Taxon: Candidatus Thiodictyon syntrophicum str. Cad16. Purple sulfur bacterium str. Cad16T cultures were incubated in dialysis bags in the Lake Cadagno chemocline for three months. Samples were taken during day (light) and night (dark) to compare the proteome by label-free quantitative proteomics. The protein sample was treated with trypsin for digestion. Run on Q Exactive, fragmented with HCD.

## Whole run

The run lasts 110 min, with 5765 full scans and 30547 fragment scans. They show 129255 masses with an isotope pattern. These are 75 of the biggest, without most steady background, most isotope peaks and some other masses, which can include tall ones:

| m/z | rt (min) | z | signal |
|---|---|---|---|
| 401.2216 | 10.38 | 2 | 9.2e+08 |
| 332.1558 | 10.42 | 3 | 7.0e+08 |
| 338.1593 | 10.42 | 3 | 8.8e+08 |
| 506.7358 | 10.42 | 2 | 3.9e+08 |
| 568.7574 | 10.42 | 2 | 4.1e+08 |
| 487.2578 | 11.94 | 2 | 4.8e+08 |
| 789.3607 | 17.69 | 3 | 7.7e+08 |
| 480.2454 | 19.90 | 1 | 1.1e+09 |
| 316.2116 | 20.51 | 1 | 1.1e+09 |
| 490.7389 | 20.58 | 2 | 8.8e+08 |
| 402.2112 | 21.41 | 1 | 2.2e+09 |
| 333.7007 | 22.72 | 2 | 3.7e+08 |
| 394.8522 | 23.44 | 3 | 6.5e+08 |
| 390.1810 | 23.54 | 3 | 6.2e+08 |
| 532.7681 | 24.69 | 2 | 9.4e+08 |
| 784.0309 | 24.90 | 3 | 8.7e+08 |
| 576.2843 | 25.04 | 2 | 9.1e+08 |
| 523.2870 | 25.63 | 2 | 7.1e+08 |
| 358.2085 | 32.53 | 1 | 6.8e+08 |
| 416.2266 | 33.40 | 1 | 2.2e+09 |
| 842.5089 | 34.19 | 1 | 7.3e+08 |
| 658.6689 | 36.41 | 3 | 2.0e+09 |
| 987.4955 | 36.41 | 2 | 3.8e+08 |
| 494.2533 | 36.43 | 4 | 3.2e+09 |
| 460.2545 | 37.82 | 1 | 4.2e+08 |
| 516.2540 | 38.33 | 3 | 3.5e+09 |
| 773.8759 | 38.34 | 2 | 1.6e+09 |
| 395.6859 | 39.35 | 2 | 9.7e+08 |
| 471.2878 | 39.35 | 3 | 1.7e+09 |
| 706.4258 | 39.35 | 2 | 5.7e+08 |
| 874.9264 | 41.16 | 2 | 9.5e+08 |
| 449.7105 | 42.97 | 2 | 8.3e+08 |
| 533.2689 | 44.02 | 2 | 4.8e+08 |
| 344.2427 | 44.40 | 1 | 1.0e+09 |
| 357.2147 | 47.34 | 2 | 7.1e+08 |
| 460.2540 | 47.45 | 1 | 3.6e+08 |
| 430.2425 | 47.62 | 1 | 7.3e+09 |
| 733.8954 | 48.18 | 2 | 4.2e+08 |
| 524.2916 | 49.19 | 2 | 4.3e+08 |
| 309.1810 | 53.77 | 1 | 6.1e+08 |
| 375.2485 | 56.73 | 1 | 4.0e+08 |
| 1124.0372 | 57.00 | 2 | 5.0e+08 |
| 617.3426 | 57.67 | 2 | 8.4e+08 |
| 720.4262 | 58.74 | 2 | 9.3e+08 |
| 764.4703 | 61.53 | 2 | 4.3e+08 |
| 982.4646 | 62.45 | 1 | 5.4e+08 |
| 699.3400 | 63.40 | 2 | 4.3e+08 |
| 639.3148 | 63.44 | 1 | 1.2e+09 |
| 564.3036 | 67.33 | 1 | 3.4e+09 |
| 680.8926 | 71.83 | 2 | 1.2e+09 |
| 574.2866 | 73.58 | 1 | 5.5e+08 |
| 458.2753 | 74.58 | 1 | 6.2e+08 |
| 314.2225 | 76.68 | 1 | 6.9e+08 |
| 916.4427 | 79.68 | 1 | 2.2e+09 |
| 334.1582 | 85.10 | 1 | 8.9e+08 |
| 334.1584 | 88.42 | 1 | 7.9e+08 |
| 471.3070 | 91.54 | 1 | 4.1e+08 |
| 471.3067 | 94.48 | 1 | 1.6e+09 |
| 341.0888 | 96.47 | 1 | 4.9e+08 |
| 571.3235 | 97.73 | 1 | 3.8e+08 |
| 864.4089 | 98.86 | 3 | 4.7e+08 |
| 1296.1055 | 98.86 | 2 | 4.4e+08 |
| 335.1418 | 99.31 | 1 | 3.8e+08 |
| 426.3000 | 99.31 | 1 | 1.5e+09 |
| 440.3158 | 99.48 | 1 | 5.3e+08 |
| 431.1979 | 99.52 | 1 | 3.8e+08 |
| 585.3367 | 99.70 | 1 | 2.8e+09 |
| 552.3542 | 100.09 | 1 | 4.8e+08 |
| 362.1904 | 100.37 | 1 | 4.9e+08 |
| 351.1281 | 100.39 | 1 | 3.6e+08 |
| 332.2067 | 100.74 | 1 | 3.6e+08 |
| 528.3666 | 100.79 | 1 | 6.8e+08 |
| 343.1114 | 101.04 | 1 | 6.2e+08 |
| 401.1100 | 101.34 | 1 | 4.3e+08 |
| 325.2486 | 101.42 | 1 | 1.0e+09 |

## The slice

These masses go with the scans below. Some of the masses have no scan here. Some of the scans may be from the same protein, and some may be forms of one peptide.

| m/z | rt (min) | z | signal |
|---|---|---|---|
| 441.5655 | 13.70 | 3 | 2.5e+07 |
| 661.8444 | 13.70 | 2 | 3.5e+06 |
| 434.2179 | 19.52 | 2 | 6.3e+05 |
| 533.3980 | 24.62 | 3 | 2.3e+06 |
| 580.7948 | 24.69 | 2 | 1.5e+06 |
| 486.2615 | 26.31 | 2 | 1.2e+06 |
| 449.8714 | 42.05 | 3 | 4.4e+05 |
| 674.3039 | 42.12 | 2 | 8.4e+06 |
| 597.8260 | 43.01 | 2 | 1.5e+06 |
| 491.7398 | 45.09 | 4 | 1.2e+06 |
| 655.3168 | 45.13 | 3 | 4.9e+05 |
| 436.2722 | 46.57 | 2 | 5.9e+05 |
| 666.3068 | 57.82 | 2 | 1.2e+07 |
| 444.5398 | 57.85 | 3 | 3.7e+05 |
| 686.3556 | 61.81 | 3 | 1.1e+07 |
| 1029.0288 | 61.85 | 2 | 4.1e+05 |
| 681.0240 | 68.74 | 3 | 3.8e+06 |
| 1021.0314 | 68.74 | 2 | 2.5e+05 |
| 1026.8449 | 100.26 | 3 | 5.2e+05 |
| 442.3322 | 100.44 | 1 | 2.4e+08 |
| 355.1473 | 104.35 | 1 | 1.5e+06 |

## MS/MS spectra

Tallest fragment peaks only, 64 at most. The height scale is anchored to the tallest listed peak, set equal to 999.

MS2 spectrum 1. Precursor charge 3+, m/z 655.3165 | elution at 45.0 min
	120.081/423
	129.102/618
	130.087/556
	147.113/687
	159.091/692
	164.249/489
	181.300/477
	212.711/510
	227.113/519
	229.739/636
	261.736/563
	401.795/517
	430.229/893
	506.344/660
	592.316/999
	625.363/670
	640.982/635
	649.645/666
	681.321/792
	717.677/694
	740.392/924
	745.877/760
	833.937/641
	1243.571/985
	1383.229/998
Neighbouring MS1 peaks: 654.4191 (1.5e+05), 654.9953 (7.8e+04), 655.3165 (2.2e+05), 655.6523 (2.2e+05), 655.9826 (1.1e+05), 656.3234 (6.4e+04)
Best hit: ETQDHGLDQSLDHDLIK (90%)
Ion assignments: y1-H2O (129.10); y1-NH3 (130.09); y1 (147.11); y5 (625.36); parent-NH3+++ (649.65); y6 (740.39); y13++ (745.88)

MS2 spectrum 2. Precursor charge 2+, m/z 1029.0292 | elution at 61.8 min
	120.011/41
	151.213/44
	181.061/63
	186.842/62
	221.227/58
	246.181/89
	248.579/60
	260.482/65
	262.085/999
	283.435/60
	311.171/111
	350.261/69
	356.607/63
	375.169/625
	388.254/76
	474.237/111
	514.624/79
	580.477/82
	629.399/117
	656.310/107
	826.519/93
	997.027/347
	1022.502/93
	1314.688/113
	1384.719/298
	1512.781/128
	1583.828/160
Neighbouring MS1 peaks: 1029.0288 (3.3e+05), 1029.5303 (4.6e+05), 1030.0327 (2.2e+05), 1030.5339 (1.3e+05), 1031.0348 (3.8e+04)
Best hit: NM(+15.99)IVAGAAGVHFEDQLAAVK (90%)
Ion assignments: y2 (246.18); b2 (262.09); b3-CH4SO (311.17); b3 (375.17); y4 (388.25); b4 (474.24); y6 (629.40); b7-NH3 (656.31); parent-CH4SO++ (997.03); y13 (1384.72); y15 (1512.78); y16 (1583.83)

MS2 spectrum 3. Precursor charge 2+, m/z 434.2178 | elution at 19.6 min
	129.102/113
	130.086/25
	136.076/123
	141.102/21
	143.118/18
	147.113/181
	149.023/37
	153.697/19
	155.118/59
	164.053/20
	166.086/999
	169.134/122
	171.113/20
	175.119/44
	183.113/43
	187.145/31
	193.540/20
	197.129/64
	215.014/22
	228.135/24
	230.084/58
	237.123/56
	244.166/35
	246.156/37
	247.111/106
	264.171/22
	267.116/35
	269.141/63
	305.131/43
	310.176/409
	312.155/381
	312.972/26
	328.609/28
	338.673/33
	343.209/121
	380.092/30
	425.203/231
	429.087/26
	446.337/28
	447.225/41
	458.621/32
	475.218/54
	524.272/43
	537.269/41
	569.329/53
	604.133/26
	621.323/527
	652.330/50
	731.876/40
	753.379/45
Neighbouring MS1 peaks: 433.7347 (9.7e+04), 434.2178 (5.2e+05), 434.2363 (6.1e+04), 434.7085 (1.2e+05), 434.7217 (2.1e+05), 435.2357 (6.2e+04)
Best hit: VM(+15.99)PVDYK (99%)
Ion assignments: y1-H2O (129.10); y1-NH3 (130.09); imm Y (136.08); y1 (147.11); b2-CH4SO (183.11); b2 (247.11); y2 (310.18); internal PVD (312.16); y3 (425.20); internal PVDY (475.22); y4 (524.27); y5 (621.32)

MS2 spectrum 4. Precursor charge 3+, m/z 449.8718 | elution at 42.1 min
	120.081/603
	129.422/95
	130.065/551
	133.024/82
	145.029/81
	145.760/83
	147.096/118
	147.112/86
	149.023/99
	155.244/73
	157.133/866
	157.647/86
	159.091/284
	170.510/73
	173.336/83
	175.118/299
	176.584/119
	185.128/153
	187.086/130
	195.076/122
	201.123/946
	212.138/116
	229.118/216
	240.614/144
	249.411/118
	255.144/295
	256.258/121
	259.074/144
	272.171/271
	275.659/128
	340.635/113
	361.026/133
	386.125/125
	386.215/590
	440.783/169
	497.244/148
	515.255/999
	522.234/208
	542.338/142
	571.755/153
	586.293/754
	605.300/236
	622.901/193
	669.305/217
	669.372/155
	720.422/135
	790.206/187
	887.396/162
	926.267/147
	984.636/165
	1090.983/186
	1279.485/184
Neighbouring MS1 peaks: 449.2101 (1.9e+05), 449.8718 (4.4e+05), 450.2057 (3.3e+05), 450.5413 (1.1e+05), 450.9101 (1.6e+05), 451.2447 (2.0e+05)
Best hit: ALEM(+15.99)DWAENPR (99%)
Ion assignments: a2 (157.13); imm W (159.09); y1 (175.12); b2 (185.13); y2-NH3 (255.14); y2 (272.17); y3 (386.22); y4-H2O (497.24); y4 (515.26); y5 (586.29); y7 (887.40)

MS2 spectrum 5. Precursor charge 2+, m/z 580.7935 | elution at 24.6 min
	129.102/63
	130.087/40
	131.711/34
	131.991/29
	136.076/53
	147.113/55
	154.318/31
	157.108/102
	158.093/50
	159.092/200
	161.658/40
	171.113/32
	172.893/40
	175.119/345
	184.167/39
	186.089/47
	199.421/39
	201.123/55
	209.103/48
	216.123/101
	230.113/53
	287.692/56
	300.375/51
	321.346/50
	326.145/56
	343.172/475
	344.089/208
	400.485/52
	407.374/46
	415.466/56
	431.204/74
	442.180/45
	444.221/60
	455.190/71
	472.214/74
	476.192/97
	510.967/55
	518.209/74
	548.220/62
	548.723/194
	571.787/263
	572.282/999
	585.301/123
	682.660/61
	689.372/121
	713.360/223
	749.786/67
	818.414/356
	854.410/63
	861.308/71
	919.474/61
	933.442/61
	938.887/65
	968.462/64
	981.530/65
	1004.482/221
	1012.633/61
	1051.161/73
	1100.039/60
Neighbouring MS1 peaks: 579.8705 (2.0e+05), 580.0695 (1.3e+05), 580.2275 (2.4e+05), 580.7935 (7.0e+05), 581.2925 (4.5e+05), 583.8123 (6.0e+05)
Best hit: RADEIQWSR (99%)
Ion assignments: y1-H2O (157.11); y1-NH3 (158.09); imm W (159.09); y1 (175.12); b3-NH3 (326.15); b3 (343.17); y3-NH3 (431.20); a4 (444.22); b4-NH3 (455.19); b4 (472.21); parent-H2O++ (571.79); parent-NH3++ (572.28); b5 (585.30); y5 (689.37); b6 (713.36); y6 (818.41); y7 (933.44); b8-H2O (968.46); y8 (1004.48)

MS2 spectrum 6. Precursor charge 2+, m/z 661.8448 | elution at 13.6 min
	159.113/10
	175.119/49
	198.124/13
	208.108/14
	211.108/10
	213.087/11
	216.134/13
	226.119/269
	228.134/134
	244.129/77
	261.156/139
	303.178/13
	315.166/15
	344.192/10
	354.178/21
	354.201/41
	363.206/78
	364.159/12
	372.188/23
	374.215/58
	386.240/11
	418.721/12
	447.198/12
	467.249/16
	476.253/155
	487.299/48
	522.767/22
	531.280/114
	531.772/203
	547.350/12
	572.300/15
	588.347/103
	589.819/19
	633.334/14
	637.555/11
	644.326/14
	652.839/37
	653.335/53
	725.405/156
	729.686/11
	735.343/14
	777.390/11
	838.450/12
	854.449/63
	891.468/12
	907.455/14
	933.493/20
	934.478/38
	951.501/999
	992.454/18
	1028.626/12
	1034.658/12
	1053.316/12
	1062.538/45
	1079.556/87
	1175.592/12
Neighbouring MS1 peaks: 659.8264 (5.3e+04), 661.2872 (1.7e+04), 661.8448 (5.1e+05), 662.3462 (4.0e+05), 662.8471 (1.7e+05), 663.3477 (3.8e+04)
Best hit: GSVQPEHTLAQR (99%)
Ion assignments: y1 (175.12); a3 (216.13); b3-H2O (226.12); internal VQ (228.13); b3 (244.13); y2 (303.18); internal SVQ (315.17); a4 (344.19); b4-H2O (354.18); y6-H2O++ (354.20); y6++ (363.21); internal PEH (364.16); b4 (372.19); y3 (374.22); y7-H2O++ (418.72); y8-H2O++ (467.25); y8++ (476.25); y4 (487.30); y9-H2O++ (531.28); y9-NH3++ (531.77); y5 (588.35); y10++ (589.82); y11++ (633.33); parent-H2O++ (652.84); parent-NH3++ (653.34); y6 (725.41); b7 (735.34); y7 (854.45); y8-H2O (933.49); y8-NH3 (934.48); y8 (951.50); y9-NH3 (1062.54); y9 (1079.56)

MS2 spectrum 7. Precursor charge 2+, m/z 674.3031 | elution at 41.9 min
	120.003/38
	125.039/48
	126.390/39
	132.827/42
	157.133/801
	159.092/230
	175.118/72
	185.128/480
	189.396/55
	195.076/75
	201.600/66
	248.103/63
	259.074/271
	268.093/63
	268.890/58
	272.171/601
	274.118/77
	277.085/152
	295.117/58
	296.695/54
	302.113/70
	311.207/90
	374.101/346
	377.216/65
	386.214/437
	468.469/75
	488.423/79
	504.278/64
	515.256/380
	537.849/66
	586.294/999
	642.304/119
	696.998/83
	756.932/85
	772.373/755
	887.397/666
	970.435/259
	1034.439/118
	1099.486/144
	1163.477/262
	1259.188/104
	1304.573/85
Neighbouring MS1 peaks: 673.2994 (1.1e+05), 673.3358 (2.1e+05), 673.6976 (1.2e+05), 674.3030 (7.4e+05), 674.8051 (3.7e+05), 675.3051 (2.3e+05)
The same neutral mass as scan 4, at another charge and at about the same time. The peaks in common include scan 4's b2, y1, y2, y3, y4, y5 and y7.
Best hit: ALEM(+15.99)DWAENPR (99%)
Ion assignments: a2 (157.13); imm W (159.09); y1 (175.12); b2 (185.13); internal EM(+15.99)-H2O (259.07); y2 (272.17); internal DW-CO (274.12); internal EM(+15.99) (277.09); internal DW (302.11); y3 (386.21); y4 (515.26); y5 (586.29); parent-CH4SO++ (642.30); y6 (772.37); y7 (887.40); y8-CH4SO (970.44); y8 (1034.44); y9-CH4SO (1099.49); y9 (1163.48)

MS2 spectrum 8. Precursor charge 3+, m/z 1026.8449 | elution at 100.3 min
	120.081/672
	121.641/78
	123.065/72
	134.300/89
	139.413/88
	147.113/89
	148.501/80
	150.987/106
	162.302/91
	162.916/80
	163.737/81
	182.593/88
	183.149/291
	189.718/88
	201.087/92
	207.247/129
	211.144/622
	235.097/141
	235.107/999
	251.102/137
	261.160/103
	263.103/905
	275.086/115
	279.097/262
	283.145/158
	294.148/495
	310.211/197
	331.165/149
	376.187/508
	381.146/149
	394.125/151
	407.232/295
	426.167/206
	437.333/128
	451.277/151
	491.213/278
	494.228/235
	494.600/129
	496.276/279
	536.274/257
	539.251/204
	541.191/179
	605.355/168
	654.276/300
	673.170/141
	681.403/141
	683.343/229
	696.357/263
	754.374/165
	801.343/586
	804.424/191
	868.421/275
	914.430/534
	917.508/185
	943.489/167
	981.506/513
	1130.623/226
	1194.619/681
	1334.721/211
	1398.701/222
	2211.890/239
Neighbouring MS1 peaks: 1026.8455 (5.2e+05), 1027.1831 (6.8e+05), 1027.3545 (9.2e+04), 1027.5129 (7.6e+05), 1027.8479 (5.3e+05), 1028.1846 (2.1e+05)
Best hit: DFIDYFLPIVADAEAGFGGVLNAFELM(+15.99)K (99%)
Ion assignments: imm F (120.08); y1 (147.11); internal LP-CO (183.15); internal AE (201.09); internal LP (211.14); a2 (235.11); internal DY-CO (251.10); internal FI (261.16); b2 (263.10); internal DY (279.10); y2 (294.15); internal PIV (310.21); b3 (376.19); y3 (407.23); internal DYF (426.17); b4 (491.21); internal PIVAD (496.28); y4 (536.27); internal FIDY (539.25); b5 (654.28); y5 (683.34); y6 (754.37); b6 (801.34); y7-CH4SO (804.42); y7 (868.42); b7 (914.43); y8-CH4SO (917.51); y8 (981.51); y11-CH4SO (1130.62); y11 (1194.62); y13 (1398.70)

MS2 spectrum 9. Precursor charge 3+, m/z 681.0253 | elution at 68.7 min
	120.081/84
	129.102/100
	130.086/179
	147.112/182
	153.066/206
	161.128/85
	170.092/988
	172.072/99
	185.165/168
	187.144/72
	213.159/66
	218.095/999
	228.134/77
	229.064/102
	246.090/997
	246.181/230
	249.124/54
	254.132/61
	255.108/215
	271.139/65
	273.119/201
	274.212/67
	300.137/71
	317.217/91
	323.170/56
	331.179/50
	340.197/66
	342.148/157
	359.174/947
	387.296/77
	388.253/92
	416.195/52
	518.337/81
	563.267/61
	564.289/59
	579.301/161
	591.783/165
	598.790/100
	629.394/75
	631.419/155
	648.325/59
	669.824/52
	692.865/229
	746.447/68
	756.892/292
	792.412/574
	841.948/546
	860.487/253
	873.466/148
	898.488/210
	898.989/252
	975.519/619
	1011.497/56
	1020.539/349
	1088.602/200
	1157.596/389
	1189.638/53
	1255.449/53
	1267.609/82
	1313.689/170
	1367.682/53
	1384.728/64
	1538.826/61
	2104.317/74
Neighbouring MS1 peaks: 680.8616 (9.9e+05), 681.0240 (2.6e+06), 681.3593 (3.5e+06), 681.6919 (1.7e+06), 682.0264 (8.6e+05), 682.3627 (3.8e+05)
Against scan 2, the neutral mass is about 15.99 Da lighter. Shared peaks include that scan's y2, y4, y6 and y13. Moved by the same mass: scan 2's b2 to 246.09, b3 to 359.17.
Best hit: NMIVAGAAGVHFEDQLAAVK (99%)
Ion assignments: imm F (120.08); y1-H2O (129.10); y1-NH3 (130.09); y1 (147.11); internal IV-CO (185.17); internal IV (213.16); a2 (218.10); internal VAG (228.13); b2-NH3 (229.06); b2 (246.09); y2 (246.18); internal AGAA (271.14); y3 (317.22); a3 (331.18); b3-NH3 (342.15); b3 (359.17); y4 (388.25); y10++ (579.30); y6 (629.39); y13++ (692.87); y15++ (756.89); y16++ (792.41); y17++ (841.95); y8 (873.47); y18++ (898.49); y18++ 13C (898.99); y9 (1020.54); y10 (1157.60); y12 (1313.69); y13-NH3 (1367.68); y13 (1384.73)

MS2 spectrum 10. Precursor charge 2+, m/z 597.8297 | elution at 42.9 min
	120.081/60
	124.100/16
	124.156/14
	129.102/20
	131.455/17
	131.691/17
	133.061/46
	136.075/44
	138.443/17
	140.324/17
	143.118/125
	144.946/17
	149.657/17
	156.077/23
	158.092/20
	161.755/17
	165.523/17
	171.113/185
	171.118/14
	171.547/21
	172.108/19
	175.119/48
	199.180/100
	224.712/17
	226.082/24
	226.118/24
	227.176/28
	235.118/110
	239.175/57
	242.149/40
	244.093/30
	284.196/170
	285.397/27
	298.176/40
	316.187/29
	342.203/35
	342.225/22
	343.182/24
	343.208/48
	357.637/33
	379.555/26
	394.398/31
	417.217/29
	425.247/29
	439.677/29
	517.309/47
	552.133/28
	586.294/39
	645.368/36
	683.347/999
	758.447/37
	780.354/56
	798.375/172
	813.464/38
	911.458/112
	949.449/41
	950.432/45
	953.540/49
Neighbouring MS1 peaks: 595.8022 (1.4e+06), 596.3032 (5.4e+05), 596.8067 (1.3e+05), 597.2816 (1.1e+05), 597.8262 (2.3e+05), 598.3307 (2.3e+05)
Best hit: AVIIDPGGEAPR (99%)
Ion assignments: a2 (143.12); y1-NH3 (158.09); b2 (171.11); y1 (175.12); internal II-CO (199.18); internal GGE-H2O (226.08); internal II (227.18); internal GGE (244.09); b3 (284.20); internal IID (342.20); y3 (343.21); y6 (586.29); y7 (683.35); y8 (798.38); y9 (911.46)

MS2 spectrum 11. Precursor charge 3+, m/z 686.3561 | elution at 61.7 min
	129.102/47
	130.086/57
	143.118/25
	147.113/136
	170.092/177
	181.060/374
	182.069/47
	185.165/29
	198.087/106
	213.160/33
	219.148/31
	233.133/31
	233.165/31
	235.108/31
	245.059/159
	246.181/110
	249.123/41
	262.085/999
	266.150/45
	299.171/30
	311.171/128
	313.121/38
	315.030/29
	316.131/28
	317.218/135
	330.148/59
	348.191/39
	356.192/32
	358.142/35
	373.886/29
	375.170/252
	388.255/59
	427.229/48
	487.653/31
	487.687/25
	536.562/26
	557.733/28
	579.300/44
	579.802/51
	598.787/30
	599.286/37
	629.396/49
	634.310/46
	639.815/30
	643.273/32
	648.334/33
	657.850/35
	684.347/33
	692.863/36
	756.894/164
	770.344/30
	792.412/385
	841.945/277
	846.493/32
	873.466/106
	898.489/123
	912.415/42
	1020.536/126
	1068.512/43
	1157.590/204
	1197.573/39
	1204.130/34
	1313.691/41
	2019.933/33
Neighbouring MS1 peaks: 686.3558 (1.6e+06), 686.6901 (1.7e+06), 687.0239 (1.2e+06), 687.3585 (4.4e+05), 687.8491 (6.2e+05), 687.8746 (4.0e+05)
The same neutral mass as scan 2, at another charge and at about the same time. The peaks in common include that scan's b2, b3, y2, y4 and y6.
Best hit: NM(+15.99)IVAGAAGVHFEDQLAAVK (99%)
Ion assignments: y1-H2O (129.10); y1-NH3 (130.09); y1 (147.11); internal IV-CO (185.17); b2-CH4SO (198.09); internal IV (213.16); b2-NH3 (245.06); y2 (246.18); b2 (262.09); internal VAGA (299.17); b3-CH4SO (311.17); y3 (317.22); b3-NH3 (358.14); b3 (375.17); y4 (388.26); y10++ (579.30); y10++ 13C (579.80); y6 (629.40); y12-H2O++ (648.33); y13-NH3++ (684.35); y13++ (692.86); y15++ (756.89); b15-NH3++ (770.34); y16++ (792.41); y17++ (841.95); y8 (873.47); y18++ (898.49); y9 (1020.54); y10 (1157.59); y12 (1313.69)

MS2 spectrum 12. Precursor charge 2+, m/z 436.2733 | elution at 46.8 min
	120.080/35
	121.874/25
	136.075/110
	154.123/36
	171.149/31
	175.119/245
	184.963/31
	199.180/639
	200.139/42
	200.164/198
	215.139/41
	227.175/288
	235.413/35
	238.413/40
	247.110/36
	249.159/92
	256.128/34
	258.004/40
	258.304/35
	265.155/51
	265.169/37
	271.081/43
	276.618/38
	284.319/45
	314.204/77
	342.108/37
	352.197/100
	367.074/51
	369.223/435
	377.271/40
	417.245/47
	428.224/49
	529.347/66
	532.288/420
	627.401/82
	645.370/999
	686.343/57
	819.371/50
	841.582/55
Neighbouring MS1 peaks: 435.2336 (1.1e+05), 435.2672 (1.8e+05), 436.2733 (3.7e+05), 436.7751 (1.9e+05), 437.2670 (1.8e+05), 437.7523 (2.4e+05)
Best hit: LIIYPPR (75%)
Ion assignments: imm Y (136.08); y1 (175.12); a2 (199.18); b2 (227.18); y3-NH3 (352.20); y3 (369.22); y4 (532.29); y5 (645.37)

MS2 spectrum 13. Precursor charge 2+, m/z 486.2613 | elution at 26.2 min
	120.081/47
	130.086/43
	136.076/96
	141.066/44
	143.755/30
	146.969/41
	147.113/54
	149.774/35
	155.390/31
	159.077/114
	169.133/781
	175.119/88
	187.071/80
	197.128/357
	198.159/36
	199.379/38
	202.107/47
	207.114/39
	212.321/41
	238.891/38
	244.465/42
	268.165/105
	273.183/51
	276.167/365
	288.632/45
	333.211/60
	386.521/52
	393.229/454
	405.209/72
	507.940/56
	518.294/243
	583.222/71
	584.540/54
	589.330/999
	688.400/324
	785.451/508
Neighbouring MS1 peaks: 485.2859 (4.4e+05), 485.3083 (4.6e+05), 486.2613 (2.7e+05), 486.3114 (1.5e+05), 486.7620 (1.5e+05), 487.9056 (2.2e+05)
Best hit: GEPVAIETR (99%)
Ion assignments: a2 (159.08); internal PV-CO (169.13); y1 (175.12); b2 (187.07); internal PV (197.13); internal PVA (268.17); y2 (276.17); y7++ (393.23); y3 (405.21); y4 (518.29); y5 (589.33); y6 (688.40); y7 (785.45)

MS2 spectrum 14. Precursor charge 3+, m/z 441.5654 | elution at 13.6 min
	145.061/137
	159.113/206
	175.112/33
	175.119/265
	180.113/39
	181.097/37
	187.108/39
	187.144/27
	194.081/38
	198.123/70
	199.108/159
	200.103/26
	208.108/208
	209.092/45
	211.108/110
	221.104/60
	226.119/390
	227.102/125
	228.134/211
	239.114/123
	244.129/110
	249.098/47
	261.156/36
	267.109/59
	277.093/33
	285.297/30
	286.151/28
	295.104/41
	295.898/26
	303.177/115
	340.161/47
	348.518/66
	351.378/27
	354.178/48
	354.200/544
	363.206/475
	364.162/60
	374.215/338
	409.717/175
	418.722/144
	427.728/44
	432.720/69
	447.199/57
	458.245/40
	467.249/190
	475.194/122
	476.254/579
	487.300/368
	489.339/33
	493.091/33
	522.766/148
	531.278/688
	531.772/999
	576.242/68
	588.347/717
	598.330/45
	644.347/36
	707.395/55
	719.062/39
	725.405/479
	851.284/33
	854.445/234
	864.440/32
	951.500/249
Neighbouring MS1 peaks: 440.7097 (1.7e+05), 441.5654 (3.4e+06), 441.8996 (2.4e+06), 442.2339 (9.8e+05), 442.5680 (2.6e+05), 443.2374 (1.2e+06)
The same neutral mass as scan 6, at another charge and at about the same time. The peaks in common include that scan's y3, y4, y5, y6, y6++, y7, y8 and y8++.
Best hit: GSVQPEHTLAQR (99%)
Ion assignments: b2 (145.06); internal SV-CO (159.11); y1 (175.12); internal SV (187.11); internal PE-CO (199.11); internal AQ (200.10); internal PE-H2O (209.09); internal HT-H2O (221.10); b3-H2O (226.12); internal PE (227.10); internal VQ (228.13); internal HT (239.11); b3 (244.13); internal EH-H2O (249.10); internal EH (267.11); y2-NH3 (286.15); y2 (303.18); b4-H2O (354.18); y6-H2O++ (354.20); y6++ (363.21); internal PEH (364.16); y3 (374.22); y7-H2O++ (418.72); y7++ (427.73); y8-H2O++ (467.25); y8++ (476.25); y4 (487.30); y9-H2O++ (531.28); y9-NH3++ (531.77); y5 (588.35); y6-H2O (707.40); y6 (725.41); y7 (854.45); y8 (951.50)

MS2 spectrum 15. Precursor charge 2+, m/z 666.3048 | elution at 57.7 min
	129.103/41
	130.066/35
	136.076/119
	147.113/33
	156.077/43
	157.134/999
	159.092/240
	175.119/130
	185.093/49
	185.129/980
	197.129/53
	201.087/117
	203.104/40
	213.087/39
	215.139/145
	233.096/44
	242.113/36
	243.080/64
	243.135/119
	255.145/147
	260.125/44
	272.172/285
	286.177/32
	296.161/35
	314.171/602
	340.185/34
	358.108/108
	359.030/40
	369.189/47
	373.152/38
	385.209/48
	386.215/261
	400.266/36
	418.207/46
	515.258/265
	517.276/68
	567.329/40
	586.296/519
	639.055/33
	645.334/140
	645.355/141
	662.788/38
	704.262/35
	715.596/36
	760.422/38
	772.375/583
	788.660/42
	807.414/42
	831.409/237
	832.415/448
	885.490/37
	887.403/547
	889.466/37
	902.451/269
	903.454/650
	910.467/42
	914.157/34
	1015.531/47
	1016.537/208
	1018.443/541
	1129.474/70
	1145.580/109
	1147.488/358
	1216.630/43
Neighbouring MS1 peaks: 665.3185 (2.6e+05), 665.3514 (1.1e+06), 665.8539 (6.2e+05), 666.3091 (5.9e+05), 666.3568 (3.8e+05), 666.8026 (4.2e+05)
Relative to scan 7, the neutral mass is about 16.00 Da lighter. Shared peaks include scan 7's b2, y1, y2, y3, y4, y5, y6 and y7. Shifted by that mass: scan 7's y8 to 1018.44, y9 to 1147.49.
Best hit: ALEMDWAENPR (99%)
Ion assignments: a2 (157.13); imm W (159.09); y1 (175.12); b2 (185.13); internal AE (201.09); internal LE-CO (215.14); internal LE (243.14); y2-NH3 (255.15); y2 (272.17); a3 (286.18); b3-H2O (296.16); b3 (314.17); y3-NH3 (369.19); internal DWA (373.15); y3 (386.22); y4 (515.26); y5 (586.30); y6 (772.38); y7 (887.40); y8 (1018.44); y9-H2O (1129.47); y9 (1147.49)
Probably co-isolated: LAEIAWQVNER/2 at m/z 664.85, with y3 (418.21); y4 (517.28); y5 (645.33); y6 (831.41); y7 (902.45); y8 (1015.53)

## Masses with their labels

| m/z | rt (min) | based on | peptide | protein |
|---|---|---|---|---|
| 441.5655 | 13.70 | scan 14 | GSVQPEHTLAQR | Isocitrate lyase (A0A2K8UAA6) |
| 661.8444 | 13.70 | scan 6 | GSVQPEHTLAQR | Isocitrate lyase (A0A2K8UAA6) |
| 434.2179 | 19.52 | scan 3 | VM(+15.99)PVDYK | Glutamate synthase [NADPH] large chain (A0A2K8U3T4) |
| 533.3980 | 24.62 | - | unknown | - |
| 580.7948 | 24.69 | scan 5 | RADEIQWSR | Isocitrate lyase (A0A2K8UAA6) |
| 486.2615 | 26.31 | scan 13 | GEPVAIETR | Glutamate synthase [NADPH] large chain (A0A2K8U3T4) |
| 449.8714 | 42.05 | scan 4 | ALEM(+15.99)DWAENPR | Isocitrate lyase (A0A2K8UAA6) |
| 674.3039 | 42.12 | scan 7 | ALEM(+15.99)DWAENPR | Isocitrate lyase (A0A2K8UAA6) |
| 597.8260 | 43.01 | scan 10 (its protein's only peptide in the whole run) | AVIIDPGGEAPR | Metallo-beta-lactamase domain-containing protein (A0A2K8UEE3) (rests on one peptide) |
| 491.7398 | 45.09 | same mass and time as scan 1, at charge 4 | ETQDHGLDQSLDHDLIK | Glutamate synthase [NADPH] large chain (A0A2K8U3T4) |
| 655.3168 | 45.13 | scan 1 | ETQDHGLDQSLDHDLIK | Glutamate synthase [NADPH] large chain (A0A2K8U3T4) |
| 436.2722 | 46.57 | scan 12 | LIIYPPR (uncertain) | Glutamate synthase [NADPH] large chain (A0A2K8U3T4), if the peptide is right |
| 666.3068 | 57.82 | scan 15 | ALEMDWAENPR | Isocitrate lyase (A0A2K8UAA6) |
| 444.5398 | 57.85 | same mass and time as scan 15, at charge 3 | ALEMDWAENPR | Isocitrate lyase (A0A2K8UAA6) |
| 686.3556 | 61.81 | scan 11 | NM(+15.99)IVAGAAGVHFEDQLAAVK | Isocitrate lyase (A0A2K8UAA6) |
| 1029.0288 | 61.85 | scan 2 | NM(+15.99)IVAGAAGVHFEDQLAAVK | Isocitrate lyase (A0A2K8UAA6) |
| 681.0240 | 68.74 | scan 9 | NMIVAGAAGVHFEDQLAAVK | Isocitrate lyase (A0A2K8UAA6) |
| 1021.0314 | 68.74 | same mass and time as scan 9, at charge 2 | NMIVAGAAGVHFEDQLAAVK | Isocitrate lyase (A0A2K8UAA6) |
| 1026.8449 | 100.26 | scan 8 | DFIDYFLPIVADAEAGFGGVLNAFELM(+15.99)K | Isocitrate lyase (A0A2K8UAA6) |
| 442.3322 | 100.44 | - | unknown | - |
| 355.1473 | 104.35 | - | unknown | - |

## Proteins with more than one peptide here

- Scans 1, 3 and 13: 3 peptides of Glutamate synthase [NADPH] large chain (THSYN_03205, A0A2K8U3T4, Candidatus Thiodictyon). These scans cover residues 1233-1249, 1258-1266 and 1518-1524 of its 1555 residues. Scan 12 may belong here too.
- Scans 2, 4, 5, 6, 7, 8, 9, 11, 14 and 15: 5 peptides of Isocitrate lyase (THSYN_16275, A0A2K8UAA6, Candidatus Thiodictyon). These scans cover residues 9-19, 37-48, 130-138 and 146-193 of its 435 residues.